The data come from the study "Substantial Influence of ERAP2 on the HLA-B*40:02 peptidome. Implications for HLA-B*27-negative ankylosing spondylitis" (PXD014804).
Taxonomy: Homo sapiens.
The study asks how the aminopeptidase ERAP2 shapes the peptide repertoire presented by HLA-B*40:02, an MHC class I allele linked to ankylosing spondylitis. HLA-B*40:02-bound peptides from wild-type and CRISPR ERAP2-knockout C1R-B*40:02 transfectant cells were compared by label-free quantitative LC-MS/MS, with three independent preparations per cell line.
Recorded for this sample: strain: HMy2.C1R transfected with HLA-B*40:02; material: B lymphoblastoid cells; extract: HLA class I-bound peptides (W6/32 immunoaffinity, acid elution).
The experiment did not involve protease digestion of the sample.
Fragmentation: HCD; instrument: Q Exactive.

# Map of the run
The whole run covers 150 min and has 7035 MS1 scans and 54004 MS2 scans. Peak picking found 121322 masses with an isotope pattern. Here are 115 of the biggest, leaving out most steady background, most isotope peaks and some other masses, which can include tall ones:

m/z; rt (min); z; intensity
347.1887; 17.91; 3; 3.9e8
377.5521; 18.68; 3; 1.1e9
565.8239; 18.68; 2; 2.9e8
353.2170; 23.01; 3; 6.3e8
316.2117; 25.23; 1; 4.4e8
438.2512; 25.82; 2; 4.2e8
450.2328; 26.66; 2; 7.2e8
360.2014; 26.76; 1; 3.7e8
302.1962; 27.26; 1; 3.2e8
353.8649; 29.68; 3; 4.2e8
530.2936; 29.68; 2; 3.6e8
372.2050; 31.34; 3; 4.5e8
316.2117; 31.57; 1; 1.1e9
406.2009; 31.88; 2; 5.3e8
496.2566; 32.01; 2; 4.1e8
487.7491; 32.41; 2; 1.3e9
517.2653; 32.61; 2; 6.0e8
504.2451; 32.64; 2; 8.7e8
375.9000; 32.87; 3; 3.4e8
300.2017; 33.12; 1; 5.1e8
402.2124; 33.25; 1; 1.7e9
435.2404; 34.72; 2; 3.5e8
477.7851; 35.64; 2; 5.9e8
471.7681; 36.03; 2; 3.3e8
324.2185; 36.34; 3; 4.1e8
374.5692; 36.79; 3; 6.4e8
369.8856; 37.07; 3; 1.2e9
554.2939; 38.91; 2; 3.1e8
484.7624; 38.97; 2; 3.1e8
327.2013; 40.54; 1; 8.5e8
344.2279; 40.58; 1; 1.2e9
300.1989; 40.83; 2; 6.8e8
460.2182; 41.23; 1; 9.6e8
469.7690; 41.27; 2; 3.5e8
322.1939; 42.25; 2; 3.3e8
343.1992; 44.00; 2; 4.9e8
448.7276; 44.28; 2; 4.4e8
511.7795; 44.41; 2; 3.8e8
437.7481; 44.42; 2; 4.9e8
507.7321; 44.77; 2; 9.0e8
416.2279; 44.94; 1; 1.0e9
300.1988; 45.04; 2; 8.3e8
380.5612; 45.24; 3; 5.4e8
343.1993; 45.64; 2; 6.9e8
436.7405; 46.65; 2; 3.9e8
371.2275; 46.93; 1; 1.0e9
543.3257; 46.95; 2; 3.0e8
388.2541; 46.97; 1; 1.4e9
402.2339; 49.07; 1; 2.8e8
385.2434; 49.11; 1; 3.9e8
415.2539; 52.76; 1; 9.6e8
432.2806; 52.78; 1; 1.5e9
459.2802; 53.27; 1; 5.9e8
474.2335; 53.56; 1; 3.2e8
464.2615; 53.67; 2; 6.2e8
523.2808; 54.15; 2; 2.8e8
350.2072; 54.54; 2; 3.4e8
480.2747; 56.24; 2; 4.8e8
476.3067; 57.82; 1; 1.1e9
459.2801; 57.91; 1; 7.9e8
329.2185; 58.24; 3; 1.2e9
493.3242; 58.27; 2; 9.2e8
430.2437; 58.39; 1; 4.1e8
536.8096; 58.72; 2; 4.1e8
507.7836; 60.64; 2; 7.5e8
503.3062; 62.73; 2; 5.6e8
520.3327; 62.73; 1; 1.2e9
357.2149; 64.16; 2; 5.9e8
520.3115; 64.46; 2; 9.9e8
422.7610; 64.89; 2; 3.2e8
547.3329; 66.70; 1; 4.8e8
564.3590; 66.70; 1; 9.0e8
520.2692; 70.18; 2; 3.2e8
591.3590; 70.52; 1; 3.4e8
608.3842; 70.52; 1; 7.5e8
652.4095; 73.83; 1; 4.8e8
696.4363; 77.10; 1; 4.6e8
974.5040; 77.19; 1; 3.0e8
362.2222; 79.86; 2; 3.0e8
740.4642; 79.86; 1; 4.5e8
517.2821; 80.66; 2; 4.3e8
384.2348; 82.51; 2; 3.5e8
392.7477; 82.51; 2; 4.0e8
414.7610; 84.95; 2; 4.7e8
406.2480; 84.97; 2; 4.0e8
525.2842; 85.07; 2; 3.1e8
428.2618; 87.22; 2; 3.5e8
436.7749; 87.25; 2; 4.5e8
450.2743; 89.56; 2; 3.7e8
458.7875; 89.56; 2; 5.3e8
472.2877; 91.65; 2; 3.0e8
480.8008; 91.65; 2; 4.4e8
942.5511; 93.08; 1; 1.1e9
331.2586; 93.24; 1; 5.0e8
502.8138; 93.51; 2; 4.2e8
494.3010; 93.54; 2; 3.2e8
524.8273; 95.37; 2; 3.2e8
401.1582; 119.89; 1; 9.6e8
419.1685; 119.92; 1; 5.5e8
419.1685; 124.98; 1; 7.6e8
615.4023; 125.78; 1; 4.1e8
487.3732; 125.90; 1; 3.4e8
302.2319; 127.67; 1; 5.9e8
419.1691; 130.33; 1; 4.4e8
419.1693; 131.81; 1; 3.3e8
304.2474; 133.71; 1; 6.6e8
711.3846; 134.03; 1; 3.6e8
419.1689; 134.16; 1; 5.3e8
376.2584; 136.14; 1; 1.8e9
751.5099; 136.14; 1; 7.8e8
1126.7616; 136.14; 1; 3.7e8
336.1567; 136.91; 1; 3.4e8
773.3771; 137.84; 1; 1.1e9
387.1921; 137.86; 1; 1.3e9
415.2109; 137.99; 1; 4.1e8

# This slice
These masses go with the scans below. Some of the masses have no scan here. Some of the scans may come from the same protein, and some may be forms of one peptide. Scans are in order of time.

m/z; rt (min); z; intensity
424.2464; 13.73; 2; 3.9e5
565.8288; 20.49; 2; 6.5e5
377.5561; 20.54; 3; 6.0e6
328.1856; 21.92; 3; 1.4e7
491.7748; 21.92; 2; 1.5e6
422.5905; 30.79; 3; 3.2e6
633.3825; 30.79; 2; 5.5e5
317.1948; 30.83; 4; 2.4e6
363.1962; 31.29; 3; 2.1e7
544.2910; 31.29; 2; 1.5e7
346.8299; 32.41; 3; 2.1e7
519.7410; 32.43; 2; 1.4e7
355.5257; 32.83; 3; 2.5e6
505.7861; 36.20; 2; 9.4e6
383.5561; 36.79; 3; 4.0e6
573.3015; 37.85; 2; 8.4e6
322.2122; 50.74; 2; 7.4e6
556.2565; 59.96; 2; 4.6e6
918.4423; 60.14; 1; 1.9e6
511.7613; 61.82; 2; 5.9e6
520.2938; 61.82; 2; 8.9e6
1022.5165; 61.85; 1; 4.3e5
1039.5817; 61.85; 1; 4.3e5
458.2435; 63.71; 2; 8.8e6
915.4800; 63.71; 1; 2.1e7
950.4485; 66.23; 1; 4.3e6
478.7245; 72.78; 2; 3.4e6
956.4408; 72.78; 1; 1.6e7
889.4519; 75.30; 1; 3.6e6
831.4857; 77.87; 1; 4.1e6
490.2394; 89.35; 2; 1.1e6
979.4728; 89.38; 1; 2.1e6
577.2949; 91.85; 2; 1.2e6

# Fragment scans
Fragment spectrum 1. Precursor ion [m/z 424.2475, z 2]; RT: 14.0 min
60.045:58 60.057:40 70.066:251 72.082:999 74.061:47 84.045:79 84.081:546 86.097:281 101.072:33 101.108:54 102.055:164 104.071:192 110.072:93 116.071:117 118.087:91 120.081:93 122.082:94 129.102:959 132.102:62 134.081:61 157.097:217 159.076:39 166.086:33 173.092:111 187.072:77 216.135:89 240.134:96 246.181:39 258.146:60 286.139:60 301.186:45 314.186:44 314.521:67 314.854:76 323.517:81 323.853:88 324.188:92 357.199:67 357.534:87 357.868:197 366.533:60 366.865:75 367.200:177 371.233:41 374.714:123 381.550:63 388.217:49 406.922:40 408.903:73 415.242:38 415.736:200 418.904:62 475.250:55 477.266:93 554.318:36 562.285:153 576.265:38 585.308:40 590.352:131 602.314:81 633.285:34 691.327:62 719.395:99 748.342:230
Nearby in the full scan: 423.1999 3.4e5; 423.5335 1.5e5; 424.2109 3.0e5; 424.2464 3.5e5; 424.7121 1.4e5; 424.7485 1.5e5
Best hit: KEISGSKV (confidence 98%)
Protein: Atlastin-2 (ATL2, Q8NHH9)
Annotation:
S immonium 60.045
V immonium 72.082
E-H2O immonium 84.045
K-NH3 immonium 84.081
L/I immonium 86.097
a1 101.108
E immonium 102.055
y1 118.087
b2-H2O 240.134
y2 246.181
b2 258.146
b7-NH3++ 357.199
b3 371.233
precursor-H2O++ 415.242
precursor-NH3++ 415.736
y5 477.266
y6 590.352
b6 602.314
y7 719.395

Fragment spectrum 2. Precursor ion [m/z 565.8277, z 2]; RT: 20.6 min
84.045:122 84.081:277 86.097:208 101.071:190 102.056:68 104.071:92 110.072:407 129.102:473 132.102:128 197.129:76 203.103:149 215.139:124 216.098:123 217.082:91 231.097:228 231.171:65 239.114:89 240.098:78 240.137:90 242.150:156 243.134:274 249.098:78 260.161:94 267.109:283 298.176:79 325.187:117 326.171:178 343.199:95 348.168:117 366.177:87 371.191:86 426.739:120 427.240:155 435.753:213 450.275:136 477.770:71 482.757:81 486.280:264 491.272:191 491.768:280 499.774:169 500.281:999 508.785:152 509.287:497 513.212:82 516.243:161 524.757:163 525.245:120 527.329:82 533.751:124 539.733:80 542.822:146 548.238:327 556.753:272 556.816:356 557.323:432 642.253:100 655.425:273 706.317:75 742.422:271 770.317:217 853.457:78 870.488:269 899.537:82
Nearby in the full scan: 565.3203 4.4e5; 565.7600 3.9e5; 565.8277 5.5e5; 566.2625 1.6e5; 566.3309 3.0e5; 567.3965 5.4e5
Best hit: REKLKSQEI (confidence 90%)
Protein: Kinetochore protein Nuf2 (NUF2, Q9BZD4)
Annotation:
E-H2O immonium 84.045
K-NH3 immonium 84.081
L/I immonium 86.097
Q immonium 101.071
E immonium 102.056
y1 132.102
y2-H2O 243.134
y3-H2O 371.191
b8-H2O++ 491.272
b8-NH3++ 491.768
b8++ 500.281
b4 527.329
precursor-NH3++ 557.323
b5 655.425

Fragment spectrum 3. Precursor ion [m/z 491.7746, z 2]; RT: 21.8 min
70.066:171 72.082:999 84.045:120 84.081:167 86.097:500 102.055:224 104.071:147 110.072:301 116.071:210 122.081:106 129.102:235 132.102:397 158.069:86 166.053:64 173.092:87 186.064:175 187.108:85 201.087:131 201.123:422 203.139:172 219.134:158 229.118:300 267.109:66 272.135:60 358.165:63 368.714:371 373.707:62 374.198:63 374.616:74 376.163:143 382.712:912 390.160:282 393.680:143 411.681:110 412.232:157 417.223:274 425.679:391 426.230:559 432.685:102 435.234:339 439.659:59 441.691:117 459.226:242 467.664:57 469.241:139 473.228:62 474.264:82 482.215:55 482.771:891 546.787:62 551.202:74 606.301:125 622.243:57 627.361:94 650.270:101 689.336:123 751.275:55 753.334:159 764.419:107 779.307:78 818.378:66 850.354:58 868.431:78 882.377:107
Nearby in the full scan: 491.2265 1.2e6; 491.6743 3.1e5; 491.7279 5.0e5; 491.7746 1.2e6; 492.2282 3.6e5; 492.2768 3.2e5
Best hit: RDKVAGHSL (confidence 95%)
Protein: ELAV-like protein 1 (ELAVL1, Q15717)
Annotation:
V immonium 72.082
K-NH3 immonium 84.081
L/I immonium 86.097
H immonium 110.072
y1 132.102
y2-H2O 201.123
y2 219.134
b2 272.135
b7-H2O++ 373.707
b7-NH3++ 374.198
b7++ 382.712
b8-H2O++ 417.223
b8++ 426.230
precursor-H2O++ 482.771
b6 627.361
b7 764.419
Probable second peptide in the scan: VEM[Oxidation]HHEAL, charge 2, m/z 491.23; its peaks: y2 203.139, b2 229.118, y4 469.241, y5 606.301, b5 650.270, y6 753.334, b7 850.354, y7 882.377

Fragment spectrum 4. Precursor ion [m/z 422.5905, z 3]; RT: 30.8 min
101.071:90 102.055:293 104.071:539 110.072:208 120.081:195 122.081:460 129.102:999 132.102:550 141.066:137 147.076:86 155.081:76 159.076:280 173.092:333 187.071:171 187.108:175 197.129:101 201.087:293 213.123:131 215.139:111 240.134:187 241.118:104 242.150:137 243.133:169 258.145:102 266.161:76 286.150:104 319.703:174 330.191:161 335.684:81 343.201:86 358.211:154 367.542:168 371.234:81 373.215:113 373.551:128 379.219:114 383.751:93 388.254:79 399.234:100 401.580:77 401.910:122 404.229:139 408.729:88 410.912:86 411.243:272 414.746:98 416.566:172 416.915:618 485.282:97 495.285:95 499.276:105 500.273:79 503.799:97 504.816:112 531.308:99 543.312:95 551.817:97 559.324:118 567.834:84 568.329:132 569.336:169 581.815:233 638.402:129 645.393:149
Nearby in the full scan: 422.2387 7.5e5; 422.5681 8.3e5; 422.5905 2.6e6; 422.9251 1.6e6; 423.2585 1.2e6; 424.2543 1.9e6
Best hit: KELEKHKIQL (confidence 99%)
Protein: Dynactin subunit 1 (DCTN1, Q14203)
Annotation:
Q immonium 101.071
E immonium 102.055
H immonium 110.072
y1 132.102
b2-H2O 240.134
b2-NH3 241.118
y2-H2O 242.150
y2-NH3 243.133
b2 258.145
y5++ 319.703
b3 371.234
y6++ 383.751
precursor-NH3+++ 416.915
b4 500.273
y8++ 504.816
b9-NH3++ 559.324
b9++ 567.834
y9++ 569.336
y5 638.402

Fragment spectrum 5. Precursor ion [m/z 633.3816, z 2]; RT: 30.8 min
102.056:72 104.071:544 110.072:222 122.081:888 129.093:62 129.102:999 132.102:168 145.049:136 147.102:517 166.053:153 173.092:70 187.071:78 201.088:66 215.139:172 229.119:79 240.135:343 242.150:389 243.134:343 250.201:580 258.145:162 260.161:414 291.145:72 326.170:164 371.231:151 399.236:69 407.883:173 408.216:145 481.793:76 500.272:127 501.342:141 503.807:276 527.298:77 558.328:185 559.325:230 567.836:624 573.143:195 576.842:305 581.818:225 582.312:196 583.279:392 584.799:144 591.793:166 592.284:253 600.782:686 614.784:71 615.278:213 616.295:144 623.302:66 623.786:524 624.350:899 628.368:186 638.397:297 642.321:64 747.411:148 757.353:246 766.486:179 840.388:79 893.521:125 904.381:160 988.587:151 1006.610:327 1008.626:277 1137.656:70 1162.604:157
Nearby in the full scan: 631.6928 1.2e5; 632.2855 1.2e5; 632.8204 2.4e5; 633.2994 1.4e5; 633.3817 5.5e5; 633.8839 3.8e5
The same neutral mass as scan 4, in a different charge state and at about the same time. Shared peaks include that scan's b2, b3, b4, b9++, y1 and y5.
Best hit: KELEKHKIQL (confidence 99%)
Protein: Dynactin subunit 1 (DCTN1, Q14203)
Annotation:
E immonium 102.056
H immonium 110.072
y1 132.102
b2-H2O 240.135
y2-H2O 242.150
y2-NH3 243.134
b2 258.145
y2 260.161
b3 371.231
b4 500.272
y4 501.342
b8++ 503.807
b9-NH3++ 559.325
b9++ 567.836
b5 628.368
y5 638.397
b6-H2O 747.411
y6 766.486
b7 893.521
b8-H2O 988.587
b8 1006.610
y8 1008.626
y9 1137.656

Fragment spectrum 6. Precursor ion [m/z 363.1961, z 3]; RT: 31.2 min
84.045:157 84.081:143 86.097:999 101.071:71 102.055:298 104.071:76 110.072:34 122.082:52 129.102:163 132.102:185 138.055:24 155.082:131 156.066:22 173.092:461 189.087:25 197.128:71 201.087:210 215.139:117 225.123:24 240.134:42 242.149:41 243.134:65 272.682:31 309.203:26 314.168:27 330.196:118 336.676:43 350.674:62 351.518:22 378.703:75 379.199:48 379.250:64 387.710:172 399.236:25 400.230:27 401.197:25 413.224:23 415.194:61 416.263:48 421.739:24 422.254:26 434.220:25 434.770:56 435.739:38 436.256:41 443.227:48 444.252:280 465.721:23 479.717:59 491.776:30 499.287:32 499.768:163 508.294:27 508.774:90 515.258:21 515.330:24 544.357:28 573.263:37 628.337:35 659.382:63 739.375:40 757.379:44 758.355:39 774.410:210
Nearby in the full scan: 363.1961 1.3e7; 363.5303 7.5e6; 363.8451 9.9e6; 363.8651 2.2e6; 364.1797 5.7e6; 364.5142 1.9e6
Best hit: AEIDDRKQL (confidence 99%)
Protein: Regulation of nuclear pre-mRNA domain-containing protein 1A (RPRD1A, Q96P16)
Annotation:
E-H2O immonium 84.045
K-NH3 immonium 84.081
L/I immonium 86.097
Q immonium 101.071
E immonium 102.055
y1 132.102
a2 173.092
b2 201.087
y2-H2O 242.149
y2-NH3 243.134
y4++ 272.682
b3 314.168
y5++ 330.196
y6-H2O++ 378.703
y6-NH3++ 379.199
y6++ 387.710
int DRK 400.230
y7-NH3++ 435.739
y7++ 444.252
y8-H2O++ 499.768
y8++ 508.774
int DDRK 515.258
y4 544.357
y5 659.382
y6-NH3 757.379
y6 774.410

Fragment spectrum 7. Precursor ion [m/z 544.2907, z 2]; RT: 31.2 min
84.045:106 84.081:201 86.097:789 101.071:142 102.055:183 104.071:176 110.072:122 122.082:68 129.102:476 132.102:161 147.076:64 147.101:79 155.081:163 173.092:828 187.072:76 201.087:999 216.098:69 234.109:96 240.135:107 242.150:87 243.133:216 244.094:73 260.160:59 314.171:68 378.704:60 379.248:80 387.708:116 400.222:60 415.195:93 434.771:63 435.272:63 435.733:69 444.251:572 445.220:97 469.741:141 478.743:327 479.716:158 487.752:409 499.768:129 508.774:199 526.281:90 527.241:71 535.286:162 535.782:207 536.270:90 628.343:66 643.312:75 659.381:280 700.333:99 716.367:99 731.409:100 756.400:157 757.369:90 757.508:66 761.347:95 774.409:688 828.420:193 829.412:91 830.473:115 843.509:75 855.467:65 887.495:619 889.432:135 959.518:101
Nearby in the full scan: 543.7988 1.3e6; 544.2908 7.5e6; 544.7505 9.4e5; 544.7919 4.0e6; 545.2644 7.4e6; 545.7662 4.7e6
The same neutral mass as scan 6, in a different charge state and at about the same time. The peaks in common include scan 6's b2, b3, y1, y5, y6, y6++, y7++ and y8++.
Best hit: AEIDDRKQL (confidence 99%)
Protein: Regulation of nuclear pre-mRNA domain-containing protein 1A (RPRD1A, Q96P16)
Annotation:
E-H2O immonium 84.045
K-NH3 immonium 84.081
L/I immonium 86.097
Q immonium 101.071
E immonium 102.055
y1 132.102
a2 173.092
b2 201.087
y2-H2O 242.150
y2-NH3 243.133
y2 260.160
b3 314.171
y6-H2O++ 378.704
y6++ 387.708
y7-NH3++ 435.733
y7++ 444.251
b8-H2O++ 469.741
b8++ 478.743
y8-H2O++ 499.768
y8++ 508.774
precursor-H2O++ 535.286
precursor-NH3++ 535.782
y5 659.381
b6 700.333
y6-H2O 756.400
y6 774.409
b7 828.420
y7 887.495

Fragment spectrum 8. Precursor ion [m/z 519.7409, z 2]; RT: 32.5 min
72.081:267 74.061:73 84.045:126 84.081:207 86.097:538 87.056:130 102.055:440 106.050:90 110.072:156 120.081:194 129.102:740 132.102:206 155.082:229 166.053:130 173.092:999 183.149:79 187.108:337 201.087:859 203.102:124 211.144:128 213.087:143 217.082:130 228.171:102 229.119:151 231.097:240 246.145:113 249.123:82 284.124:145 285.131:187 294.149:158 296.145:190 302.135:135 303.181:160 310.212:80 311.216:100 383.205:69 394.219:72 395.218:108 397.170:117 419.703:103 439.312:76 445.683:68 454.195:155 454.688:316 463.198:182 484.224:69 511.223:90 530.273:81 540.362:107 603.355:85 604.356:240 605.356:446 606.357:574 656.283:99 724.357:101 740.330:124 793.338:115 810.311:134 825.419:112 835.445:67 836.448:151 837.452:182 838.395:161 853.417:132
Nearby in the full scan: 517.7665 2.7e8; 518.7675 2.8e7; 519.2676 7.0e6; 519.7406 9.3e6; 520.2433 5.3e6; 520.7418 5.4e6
Best hit: AENGHFHNL (confidence 99%)
Protein: GDNF-inducible zinc finger protein 1 (GZF1, Q9H116)
Annotation:
E-H2O immonium 84.045
L/I immonium 86.097
N immonium 87.056
E immonium 102.055
H immonium 110.072
F immonium 120.081
y1 132.102
a2 173.092
b2 201.087
y2-NH3 229.119
y2 246.145
y3 383.205
b7++ 397.170
y7++ 419.703
b8-NH3++ 445.683
b8++ 454.195
y8++ 484.224
precursor-NH3++ 511.223
y4 530.273
b6 656.283
y6 724.357
b7 793.338
y7 838.395

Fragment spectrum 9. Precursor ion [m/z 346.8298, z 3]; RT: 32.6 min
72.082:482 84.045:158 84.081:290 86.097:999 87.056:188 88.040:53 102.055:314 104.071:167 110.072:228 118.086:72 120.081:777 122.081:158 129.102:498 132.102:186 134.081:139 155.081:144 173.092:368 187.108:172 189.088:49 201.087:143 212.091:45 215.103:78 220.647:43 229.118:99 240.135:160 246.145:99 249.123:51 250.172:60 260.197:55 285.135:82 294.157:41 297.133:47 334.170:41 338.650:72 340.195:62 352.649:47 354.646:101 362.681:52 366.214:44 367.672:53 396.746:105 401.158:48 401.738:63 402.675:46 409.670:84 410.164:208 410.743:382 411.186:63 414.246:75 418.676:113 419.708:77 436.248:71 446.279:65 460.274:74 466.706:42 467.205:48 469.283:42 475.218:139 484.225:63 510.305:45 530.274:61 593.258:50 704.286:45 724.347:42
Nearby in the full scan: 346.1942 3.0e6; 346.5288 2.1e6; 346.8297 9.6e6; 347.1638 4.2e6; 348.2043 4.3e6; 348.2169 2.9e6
The same neutral mass as scan 8, in a different charge state and at about the same time. Recurring here: scan 8's b2, y1, y2, y4, y6, y7++ and y8++.
Best hit: AENGHFHNL (confidence 99%)
Protein: GDNF-inducible zinc finger protein 1 (GZF1, Q9H116)
Annotation:
E-H2O immonium 84.045
L/I immonium 86.097
N immonium 87.056
E immonium 102.055
H immonium 110.072
F immonium 120.081
y1 132.102
a2 173.092
b2 201.087
y2-NH3 229.118
y2 246.145
y5++ 334.170
y6++ 362.681
y7-NH3++ 411.186
y7++ 419.708
y8-H2O++ 475.218
y8++ 484.225
y4 530.274
y6 724.347

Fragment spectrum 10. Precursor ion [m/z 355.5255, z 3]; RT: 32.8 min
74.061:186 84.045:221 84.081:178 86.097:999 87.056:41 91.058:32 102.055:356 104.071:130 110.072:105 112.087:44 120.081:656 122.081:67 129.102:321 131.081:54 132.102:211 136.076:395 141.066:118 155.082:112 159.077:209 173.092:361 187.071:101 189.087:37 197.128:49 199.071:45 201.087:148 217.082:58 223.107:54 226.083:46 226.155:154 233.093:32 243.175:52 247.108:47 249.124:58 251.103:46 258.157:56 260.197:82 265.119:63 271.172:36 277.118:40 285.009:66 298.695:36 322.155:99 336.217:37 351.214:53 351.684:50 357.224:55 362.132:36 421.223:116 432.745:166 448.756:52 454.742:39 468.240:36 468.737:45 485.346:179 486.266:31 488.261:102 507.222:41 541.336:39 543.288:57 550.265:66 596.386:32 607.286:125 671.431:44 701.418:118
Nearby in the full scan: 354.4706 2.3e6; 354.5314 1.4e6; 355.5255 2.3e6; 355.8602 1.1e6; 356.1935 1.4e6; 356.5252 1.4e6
Best hit: AEYSEPKKL (confidence 99%)
Protein: Afadin (AFDN, P55196)
Annotation:
E-H2O immonium 84.045
K-NH3 immonium 84.081
L/I immonium 86.097
E immonium 102.055
y1 132.102
Y immonium 136.076
a2 173.092
b2 201.087
y4++ 243.175
y2 260.197
y5-H2O++ 298.695
y6++ 351.214
y7++ 432.745
y4 485.346
y8-H2O++ 488.261
y6 701.418

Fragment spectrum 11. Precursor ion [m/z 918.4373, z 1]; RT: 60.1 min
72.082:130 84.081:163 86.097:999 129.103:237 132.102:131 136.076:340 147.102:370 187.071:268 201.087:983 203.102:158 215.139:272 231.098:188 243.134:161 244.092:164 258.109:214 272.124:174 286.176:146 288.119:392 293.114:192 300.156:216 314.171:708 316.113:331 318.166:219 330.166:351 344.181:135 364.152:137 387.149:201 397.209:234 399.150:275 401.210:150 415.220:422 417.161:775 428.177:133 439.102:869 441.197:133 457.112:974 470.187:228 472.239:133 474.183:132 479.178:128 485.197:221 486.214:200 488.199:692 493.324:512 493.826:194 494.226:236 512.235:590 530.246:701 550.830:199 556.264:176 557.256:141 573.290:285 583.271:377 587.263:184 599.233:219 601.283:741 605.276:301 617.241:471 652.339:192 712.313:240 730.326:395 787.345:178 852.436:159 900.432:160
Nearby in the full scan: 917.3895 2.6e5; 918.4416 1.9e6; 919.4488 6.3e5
Best hit: AEITDAEGL (confidence 90%)
Protein: Dynactin subunit 1 (DCTN1, Q14203)
Annotation:
L/I immonium 86.097
y1 132.102
b2 201.087
int AEG 258.109
a3 286.176
int TDA 288.119
y3-H2O 300.156
b3 314.171
int DAE 316.113
y3 318.166
int ITD 330.166
int EIT 344.181
b4-H2O 397.209
b4 415.220
int TDAE 417.161
b5-H2O 512.235
b5 530.246
a6 573.290
b6-H2O 583.271
y6-H2O 587.263
b6 601.283
y6 605.276
b7-H2O 712.313
b7 730.326
b8 787.345
precursor-H2O 900.432

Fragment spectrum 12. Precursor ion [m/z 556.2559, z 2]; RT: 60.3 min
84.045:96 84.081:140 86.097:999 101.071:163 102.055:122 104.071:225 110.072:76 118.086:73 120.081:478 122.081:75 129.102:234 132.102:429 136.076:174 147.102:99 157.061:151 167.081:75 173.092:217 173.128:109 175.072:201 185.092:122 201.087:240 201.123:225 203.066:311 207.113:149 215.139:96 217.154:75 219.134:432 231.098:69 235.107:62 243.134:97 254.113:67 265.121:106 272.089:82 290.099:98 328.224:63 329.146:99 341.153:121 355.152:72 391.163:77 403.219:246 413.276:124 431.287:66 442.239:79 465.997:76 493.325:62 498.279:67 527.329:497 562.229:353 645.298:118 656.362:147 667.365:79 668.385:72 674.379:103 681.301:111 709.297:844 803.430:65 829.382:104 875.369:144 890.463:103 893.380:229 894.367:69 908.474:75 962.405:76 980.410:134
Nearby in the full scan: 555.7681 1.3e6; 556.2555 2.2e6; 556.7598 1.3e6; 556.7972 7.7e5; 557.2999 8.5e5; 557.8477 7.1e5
Best hit: REM[Oxidation]EFPSSL (confidence 95%)
Protein: 3'-5' RNA helicase YTHDC2 (YTHDC2, Q9H6S0)
Annotation:
E-H2O immonium 84.045
L/I immonium 86.097
E immonium 102.055
F immonium 120.081
y1 132.102
int SS-H2O 157.061
int PS-H2O 167.081
int SS 175.072
int PS 185.092
y2-H2O 201.123
y2 219.134
b5++ 355.152
y4 403.219
b4 562.229
b5-CH4SO 645.298
a5 681.301
b5 709.297
b7-CH4SO 829.382
b7-H2O 875.369
b7 893.380
b8-H2O 962.405
b8 980.410

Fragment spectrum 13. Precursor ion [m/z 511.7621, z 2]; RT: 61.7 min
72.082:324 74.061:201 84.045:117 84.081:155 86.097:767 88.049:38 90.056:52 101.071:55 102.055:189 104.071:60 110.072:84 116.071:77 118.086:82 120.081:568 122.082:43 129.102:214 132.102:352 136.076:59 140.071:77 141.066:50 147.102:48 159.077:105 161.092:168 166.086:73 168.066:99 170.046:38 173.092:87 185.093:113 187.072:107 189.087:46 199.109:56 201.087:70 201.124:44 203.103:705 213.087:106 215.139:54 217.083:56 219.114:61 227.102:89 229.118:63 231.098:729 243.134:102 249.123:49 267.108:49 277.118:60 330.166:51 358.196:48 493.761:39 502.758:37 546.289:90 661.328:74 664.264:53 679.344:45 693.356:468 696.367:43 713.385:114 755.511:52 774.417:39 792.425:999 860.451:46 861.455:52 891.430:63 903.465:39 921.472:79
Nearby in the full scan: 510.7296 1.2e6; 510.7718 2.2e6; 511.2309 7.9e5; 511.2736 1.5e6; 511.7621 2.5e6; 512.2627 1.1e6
Best hit: TEVFREEL (confidence 99%)
Protein: Integrin alpha-L (ITGAL, P20701)
Annotation:
V immonium 72.082
a1 74.061
E-H2O immonium 84.045
L/I immonium 86.097
E immonium 102.055
F immonium 120.081
y1 132.102
int EV-CO 201.124
a2 203.103
b2-H2O 213.087
int EV 229.118
b2 231.098
y2-H2O 243.134
b3 330.166
precursor-H2O++ 502.758
y4 546.289
y5 693.356
y6-H2O 774.417
y6 792.425
b7 891.430
y7-H2O 903.465
y7 921.472

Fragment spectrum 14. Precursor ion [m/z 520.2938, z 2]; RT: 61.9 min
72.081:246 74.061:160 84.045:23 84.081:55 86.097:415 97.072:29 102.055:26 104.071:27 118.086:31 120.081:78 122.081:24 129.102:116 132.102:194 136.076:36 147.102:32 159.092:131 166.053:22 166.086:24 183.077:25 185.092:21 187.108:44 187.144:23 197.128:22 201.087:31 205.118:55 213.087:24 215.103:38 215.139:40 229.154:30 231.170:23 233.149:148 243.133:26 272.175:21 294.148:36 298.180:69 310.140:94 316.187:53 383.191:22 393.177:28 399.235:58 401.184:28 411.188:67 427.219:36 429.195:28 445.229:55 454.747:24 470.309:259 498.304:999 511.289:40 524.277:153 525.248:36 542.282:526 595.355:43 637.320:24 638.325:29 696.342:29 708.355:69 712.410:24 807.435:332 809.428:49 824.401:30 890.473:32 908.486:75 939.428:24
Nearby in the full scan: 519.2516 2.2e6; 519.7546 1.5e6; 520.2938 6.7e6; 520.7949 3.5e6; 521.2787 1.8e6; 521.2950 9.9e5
Best hit: RELVPPDTL (confidence 99%)
Protein: Rho guanine nucleotide exchange factor 1 (ARHGEF1, Q92888)
Annotation:
V immonium 72.081
T immonium 74.061
E-H2O immonium 84.045
L/I immonium 86.097
E immonium 102.055
y1 132.102
int PD-CO 185.092
int VP 197.128
int PD 213.087
y2-H2O 215.139
y2 233.149
int EL 243.133
b5++ 298.180
int PPD 310.140
b3 399.235
int PPDT 411.188
y4-H2O 427.219
y4 445.229
b8++ 454.747
a4 470.309
b4 498.304
precursor-H2O++ 511.289
y5-H2O 524.277
y5 542.282
b5 595.355
b7 807.435
b8-H2O 890.473
b8 908.486

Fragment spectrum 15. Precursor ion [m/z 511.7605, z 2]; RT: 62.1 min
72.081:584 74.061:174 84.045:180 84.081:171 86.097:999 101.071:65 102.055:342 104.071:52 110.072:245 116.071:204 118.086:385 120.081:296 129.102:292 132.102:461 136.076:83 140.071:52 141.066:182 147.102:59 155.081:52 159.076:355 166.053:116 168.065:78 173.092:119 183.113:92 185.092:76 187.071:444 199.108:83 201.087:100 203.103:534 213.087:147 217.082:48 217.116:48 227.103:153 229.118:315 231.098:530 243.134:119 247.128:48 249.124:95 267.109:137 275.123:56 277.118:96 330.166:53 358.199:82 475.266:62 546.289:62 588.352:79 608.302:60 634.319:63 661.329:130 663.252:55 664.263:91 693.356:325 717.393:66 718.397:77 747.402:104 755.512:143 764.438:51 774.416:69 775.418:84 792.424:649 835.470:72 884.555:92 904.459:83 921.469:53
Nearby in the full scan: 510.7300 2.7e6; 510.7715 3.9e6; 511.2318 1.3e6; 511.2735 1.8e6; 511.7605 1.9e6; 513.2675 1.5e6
Same precursor as scan 13 and at about the same time. The peaks in common include that scan's b2, b3, y1, y4, y5, y6 and y7.
Best hit: TEVFREEL (confidence 99%)
Protein: Integrin alpha-L (ITGAL, P20701)
Annotation:
V immonium 72.081
a1 74.061
E-H2O immonium 84.045
L/I immonium 86.097
E immonium 102.055
F immonium 120.081
y1 132.102
a2 203.103
b2-H2O 213.087
int EV 229.118
b2 231.098
y2-H2O 243.134
b3 330.166
y4 546.289
y5 693.356
y6-H2O 774.416
y6 792.424
y7 921.469

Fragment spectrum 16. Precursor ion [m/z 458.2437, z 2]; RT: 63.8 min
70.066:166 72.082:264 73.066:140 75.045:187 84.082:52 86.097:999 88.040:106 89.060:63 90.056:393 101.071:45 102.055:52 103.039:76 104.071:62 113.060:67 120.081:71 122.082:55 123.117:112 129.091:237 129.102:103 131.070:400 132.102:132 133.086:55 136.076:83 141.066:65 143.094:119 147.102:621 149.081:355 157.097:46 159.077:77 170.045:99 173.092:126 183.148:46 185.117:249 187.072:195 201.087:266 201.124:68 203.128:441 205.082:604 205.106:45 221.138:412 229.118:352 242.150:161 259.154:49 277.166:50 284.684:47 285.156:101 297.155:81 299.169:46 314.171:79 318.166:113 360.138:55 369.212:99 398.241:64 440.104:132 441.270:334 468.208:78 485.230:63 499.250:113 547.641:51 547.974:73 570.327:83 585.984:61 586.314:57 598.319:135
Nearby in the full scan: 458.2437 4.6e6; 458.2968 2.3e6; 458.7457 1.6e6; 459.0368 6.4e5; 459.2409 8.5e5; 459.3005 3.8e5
Best hit: AEIQGVIDA (confidence 99%)
Protein: AP-3 complex subunit mu-1 (AP3M1, Q9Y2T2) (or a close relative)
Annotation:
V immonium 72.082
L/I immonium 86.097
D immonium 88.040
y1 90.056
Q immonium 101.071
E immonium 102.055
a2 173.092
y2-H2O 187.072
b2 201.087
y2 205.082
int QGV 285.156
int IQG 299.169
b3 314.171
y3 318.166
int IQGV 398.241
b5 499.250
a6 570.327
b6 598.319

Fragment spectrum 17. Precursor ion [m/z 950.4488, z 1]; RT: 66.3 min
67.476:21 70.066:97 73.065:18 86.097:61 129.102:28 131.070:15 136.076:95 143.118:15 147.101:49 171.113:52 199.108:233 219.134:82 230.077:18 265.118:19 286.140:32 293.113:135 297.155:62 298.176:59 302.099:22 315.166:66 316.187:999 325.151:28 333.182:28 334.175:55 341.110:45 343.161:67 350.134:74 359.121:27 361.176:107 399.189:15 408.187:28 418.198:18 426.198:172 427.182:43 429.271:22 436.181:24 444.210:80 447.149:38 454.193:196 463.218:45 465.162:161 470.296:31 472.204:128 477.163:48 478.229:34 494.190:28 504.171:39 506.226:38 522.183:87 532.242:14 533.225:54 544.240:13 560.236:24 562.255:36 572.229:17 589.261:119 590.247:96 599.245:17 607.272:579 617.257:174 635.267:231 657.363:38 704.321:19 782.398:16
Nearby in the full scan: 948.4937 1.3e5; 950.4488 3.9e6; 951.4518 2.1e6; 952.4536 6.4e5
Best hit: YEGDGIPTV (confidence 99%)
Protein: Bifunctional phosphoribosylaminoimidazole carboxylase/phosphoribosylaminoimidazole succinocarboxamide synthetase (PAICS, P22234)
Annotation:
P immonium 70.066
L/I immonium 86.097
Y immonium 136.076
int GI-CO 143.118
int GI 171.113
int PT 199.108
y2 219.134
int GDG 230.077
a2 265.118
int DGI 286.140
b2 293.113
y3-H2O 298.176
int EGD 302.099
y3 316.187
int GDGI 343.161
b3 350.134
int EGDG 359.121
y4 429.271
b4-H2O 447.149
b4 465.162
a5 494.190
b5-H2O 504.171
b5 522.183
a6 607.272
b6-H2O 617.257
b6 635.267

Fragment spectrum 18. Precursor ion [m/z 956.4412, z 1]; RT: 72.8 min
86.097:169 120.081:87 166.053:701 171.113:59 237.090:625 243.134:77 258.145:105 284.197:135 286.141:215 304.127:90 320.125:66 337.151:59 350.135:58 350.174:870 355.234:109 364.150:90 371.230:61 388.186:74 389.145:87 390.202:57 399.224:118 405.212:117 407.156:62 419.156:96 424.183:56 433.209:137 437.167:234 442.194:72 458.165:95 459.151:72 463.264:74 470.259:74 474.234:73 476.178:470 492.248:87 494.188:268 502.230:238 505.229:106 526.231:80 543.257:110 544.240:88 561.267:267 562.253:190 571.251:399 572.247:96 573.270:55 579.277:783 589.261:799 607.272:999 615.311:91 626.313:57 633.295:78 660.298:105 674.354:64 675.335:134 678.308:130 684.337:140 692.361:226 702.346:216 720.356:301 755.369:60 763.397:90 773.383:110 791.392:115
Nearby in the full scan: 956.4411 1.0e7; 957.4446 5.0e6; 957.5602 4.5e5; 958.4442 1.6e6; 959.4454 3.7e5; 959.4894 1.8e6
Best hit: SSFDGIIAM[Oxidation] (confidence 95%)
Protein: Transcription elongation factor SPT4 (SUPT4H1, P63272)
Annotation:
L/I immonium 86.097
F immonium 120.081
y1 166.053
int GI 171.113
y2 237.090
int GII 284.197
int DGI 286.141
int FDG 320.125
int SFD 350.135
y3 350.174
int GIIA 355.234
int DGII 399.224
int SFDG 407.156
b4-H2O 419.156
int FDGI 433.209
b4 437.167
b5-H2O 476.178
b5 494.188
a6 579.277
b6-H2O 589.261
b6 607.272
a7 692.361
b7-H2O 702.346
b7 720.356
a8 763.397
b8-H2O 773.383
b8 791.392

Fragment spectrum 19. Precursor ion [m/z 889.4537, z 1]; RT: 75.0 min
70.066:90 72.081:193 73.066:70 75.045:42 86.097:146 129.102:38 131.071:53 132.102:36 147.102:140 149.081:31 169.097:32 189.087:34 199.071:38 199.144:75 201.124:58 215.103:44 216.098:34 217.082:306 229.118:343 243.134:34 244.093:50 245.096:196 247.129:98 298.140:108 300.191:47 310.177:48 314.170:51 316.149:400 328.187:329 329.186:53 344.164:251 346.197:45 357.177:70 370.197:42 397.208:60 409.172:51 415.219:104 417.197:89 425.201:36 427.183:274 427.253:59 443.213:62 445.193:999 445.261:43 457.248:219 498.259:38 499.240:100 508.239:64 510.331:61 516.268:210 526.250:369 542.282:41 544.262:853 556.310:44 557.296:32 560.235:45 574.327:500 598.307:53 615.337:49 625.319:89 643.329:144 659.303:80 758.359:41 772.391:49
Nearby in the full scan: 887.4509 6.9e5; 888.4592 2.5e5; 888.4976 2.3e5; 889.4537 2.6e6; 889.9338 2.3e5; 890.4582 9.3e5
Best hit: SEVEVVDL (confidence 95%)
Protein: Protein DENND6B (DENND6B, Q8NEG7)
Annotation:
V immonium 72.081
L/I immonium 86.097
y1 132.102
a2 189.087
int VV 199.144
int VD 215.103
b2 217.082
y2-H2O 229.118
y2 247.129
int VVD 314.170
b3 316.149
y3-H2O 328.187
y3 346.197
a4 417.197
b4-H2O 427.183
y4-H2O 427.253
int EVVD 443.213
b4 445.193
y4 445.261
a5 516.268
b5-H2O 526.250
b5 544.262
a6 615.337
b6-H2O 625.319
b6 643.329
b7 758.359

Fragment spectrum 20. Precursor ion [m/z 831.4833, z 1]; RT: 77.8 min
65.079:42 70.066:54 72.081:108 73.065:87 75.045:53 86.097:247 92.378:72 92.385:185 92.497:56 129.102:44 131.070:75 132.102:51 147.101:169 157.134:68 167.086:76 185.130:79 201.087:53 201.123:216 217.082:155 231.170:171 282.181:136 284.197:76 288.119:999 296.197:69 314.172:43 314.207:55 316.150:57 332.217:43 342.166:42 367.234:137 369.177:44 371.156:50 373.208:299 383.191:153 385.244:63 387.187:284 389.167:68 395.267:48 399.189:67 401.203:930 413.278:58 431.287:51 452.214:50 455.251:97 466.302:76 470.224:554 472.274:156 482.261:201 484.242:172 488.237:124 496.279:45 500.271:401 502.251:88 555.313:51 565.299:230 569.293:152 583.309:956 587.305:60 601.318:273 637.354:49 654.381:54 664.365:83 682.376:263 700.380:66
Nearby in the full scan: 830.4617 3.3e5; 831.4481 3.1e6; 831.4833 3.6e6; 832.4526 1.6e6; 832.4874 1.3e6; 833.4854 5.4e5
Best hit: SEAIVTVI (confidence 95%)
Protein: Transmembrane protein 69 (TMEM69, Q5SWH9)
Annotation:
V immonium 72.081
L/I immonium 86.097
y1 132.102
int AI-CO 157.134
int AI 185.130
int EA 201.087
int VT 201.123
b2 217.082
y2 231.170
int AIV 284.197
b3 288.119
int EAI 314.172
y3-H2O 314.207
y3 332.217
a4 373.208
b4-H2O 383.191
int AIVT 385.244
b4 401.203
y4-H2O 413.278
y4 431.287
a5 472.274
b5-H2O 482.261
b5 500.271
b6-H2O 583.309
b6 601.318
b7-H2O 682.376

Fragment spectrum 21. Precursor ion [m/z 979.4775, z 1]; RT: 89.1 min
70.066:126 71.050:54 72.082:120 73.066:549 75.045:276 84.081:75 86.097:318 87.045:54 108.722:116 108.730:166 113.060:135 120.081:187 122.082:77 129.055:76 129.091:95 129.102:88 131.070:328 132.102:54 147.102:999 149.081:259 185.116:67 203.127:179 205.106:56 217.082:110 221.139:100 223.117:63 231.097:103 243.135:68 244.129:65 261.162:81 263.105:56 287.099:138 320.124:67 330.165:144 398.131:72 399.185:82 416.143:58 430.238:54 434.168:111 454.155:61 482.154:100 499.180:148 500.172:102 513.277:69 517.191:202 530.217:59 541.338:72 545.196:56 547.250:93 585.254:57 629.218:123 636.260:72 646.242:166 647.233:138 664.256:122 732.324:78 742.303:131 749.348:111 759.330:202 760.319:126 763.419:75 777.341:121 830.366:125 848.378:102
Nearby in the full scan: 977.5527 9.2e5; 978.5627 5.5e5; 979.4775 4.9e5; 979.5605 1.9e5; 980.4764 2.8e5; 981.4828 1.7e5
Best hit: TENGDFLAL (confidence 99%)
Protein: Hexokinase-1 (HK1, P19367)
Annotation:
L/I immonium 86.097
F immonium 120.081
y1 132.102
b2 231.097
int NGD 287.099
int GDF 320.124
int ENGD 416.143
int NGDF 434.168
b5-H2O 499.180
b5 517.191
a6 636.260
b6-H2O 646.242
b6-NH3 647.233
b6 664.256
a7 749.348
b7-H2O 759.330
b7-NH3 760.319
b7 777.341
b8-H2O 830.366
b8 848.378

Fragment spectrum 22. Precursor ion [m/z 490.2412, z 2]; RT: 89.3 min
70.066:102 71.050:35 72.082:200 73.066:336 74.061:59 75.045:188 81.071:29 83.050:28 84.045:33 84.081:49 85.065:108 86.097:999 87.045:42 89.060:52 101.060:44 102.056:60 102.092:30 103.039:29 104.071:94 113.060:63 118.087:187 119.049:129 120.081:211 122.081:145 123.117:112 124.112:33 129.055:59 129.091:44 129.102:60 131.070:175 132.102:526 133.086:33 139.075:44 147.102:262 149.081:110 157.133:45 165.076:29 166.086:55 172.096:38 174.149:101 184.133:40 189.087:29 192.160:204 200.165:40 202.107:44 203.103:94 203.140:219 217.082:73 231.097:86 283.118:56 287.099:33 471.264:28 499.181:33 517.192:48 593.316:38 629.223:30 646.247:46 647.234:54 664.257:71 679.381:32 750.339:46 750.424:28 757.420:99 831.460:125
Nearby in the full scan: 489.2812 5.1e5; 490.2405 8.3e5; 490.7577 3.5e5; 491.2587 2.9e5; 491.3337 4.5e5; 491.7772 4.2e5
The same neutral mass as scan 21, in a different charge state and at about the same time. The peaks in common include scan 21's b2, b5, b6 and y1.
Best hit: TENGDFLAL (confidence 99%)
Protein: Hexokinase-1 (HK1, P19367)
Annotation:
a1 74.061
E-H2O immonium 84.045
L/I immonium 86.097
E immonium 102.056
F immonium 120.081
y1 132.102
a2 203.103
y2 203.140
b2 231.097
int NGD 287.099
b5-H2O 499.181
b5 517.192
b6-H2O 646.247
b6-NH3 647.234
b6 664.257

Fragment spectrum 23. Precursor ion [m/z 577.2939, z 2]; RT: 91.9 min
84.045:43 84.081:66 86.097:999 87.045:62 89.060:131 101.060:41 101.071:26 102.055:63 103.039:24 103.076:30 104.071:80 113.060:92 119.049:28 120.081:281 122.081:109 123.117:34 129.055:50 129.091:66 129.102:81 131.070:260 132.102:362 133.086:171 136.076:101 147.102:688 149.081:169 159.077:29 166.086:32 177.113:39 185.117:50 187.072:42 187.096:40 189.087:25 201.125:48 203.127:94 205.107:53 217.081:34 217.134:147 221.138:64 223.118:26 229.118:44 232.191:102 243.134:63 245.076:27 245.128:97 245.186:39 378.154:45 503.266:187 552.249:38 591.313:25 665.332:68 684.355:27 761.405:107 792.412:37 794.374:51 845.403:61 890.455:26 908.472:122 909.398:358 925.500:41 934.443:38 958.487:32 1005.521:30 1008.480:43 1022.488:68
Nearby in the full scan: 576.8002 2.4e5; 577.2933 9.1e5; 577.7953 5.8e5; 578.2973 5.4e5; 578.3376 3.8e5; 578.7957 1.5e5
Best hit: KEM[Oxidation]FLEDIL (confidence 99%)
Protein: 3'-5' RNA helicase YTHDC2 (YTHDC2, Q9H6S0)
Annotation:
E-H2O immonium 84.045
K-NH3 immonium 84.081
L/I immonium 86.097
E immonium 102.055
F immonium 120.081
y1 132.102
y2 245.186
b4 552.249
b5 665.332
b6 794.374
b7-CH4SO 845.403
b7 909.398
b8-CH4SO 958.487
b8 1022.488

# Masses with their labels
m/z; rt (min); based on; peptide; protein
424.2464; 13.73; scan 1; KEISGSKV; ATL2
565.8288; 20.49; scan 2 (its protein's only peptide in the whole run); REKLKSQEI; NUF2 (rests on one peptide)
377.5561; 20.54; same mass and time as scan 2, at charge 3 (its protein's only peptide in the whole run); REKLKSQEI; NUF2 (rests on one peptide)
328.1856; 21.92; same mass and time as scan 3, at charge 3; RDKVAGHSL; ELAVL1
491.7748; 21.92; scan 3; RDKVAGHSL; ELAVL1
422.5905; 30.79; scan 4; KELEKHKIQL; DCTN1
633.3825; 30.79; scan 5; KELEKHKIQL; DCTN1
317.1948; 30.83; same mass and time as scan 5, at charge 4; KELEKHKIQL; DCTN1
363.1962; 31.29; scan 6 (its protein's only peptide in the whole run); AEIDDRKQL; RPRD1A (rests on one peptide)
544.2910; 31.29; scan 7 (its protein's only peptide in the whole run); AEIDDRKQL; RPRD1A (rests on one peptide)
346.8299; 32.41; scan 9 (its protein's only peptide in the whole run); AENGHFHNL; GZF1 (rests on one peptide)
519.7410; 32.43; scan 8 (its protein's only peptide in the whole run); AENGHFHNL; GZF1 (rests on one peptide)
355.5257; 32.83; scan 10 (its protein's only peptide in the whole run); AEYSEPKKL; AFDN (rests on one peptide)
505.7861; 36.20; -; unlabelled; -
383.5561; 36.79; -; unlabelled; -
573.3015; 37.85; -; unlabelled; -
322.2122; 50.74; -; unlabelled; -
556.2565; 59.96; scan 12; REM[Oxidation]EFPSSL; YTHDC2
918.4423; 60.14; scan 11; AEITDAEGL; DCTN1
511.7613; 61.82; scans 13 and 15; TEVFREEL; ITGAL
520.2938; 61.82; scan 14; RELVPPDTL; ARHGEF1
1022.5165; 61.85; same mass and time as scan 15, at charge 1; TEVFREEL; ITGAL
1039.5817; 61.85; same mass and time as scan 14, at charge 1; RELVPPDTL; ARHGEF1
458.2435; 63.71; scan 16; AEIQGVIDA; AP3M1 (or a close relative)
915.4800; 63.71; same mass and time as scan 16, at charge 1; AEIQGVIDA; AP3M1 (or a close relative)
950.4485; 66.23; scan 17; YEGDGIPTV; PAICS
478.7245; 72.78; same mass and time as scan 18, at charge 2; SSFDGIIAM[Oxidation]; SUPT4H1
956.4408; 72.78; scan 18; SSFDGIIAM[Oxidation]; SUPT4H1
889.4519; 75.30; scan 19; SEVEVVDL; DENND6B
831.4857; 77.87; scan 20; SEAIVTVI; TMEM69
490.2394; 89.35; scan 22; TENGDFLAL; HK1
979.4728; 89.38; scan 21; TENGDFLAL; HK1
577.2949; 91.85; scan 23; KEM[Oxidation]FLEDIL; YTHDC2

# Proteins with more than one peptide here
- Scans 4, 5 and 11: 2 peptides of Dynactin subunit 1 (DCTN1, Q14203). These scans cover residues 246-255 and 933-941 of its 1278 residues.
- Scans 12 and 23: 2 peptides of 3'-5' RNA helicase YTHDC2 (YTHDC2, Q9H6S0). These scans cover residues 62-70 and 376-384 of its 1430 residues.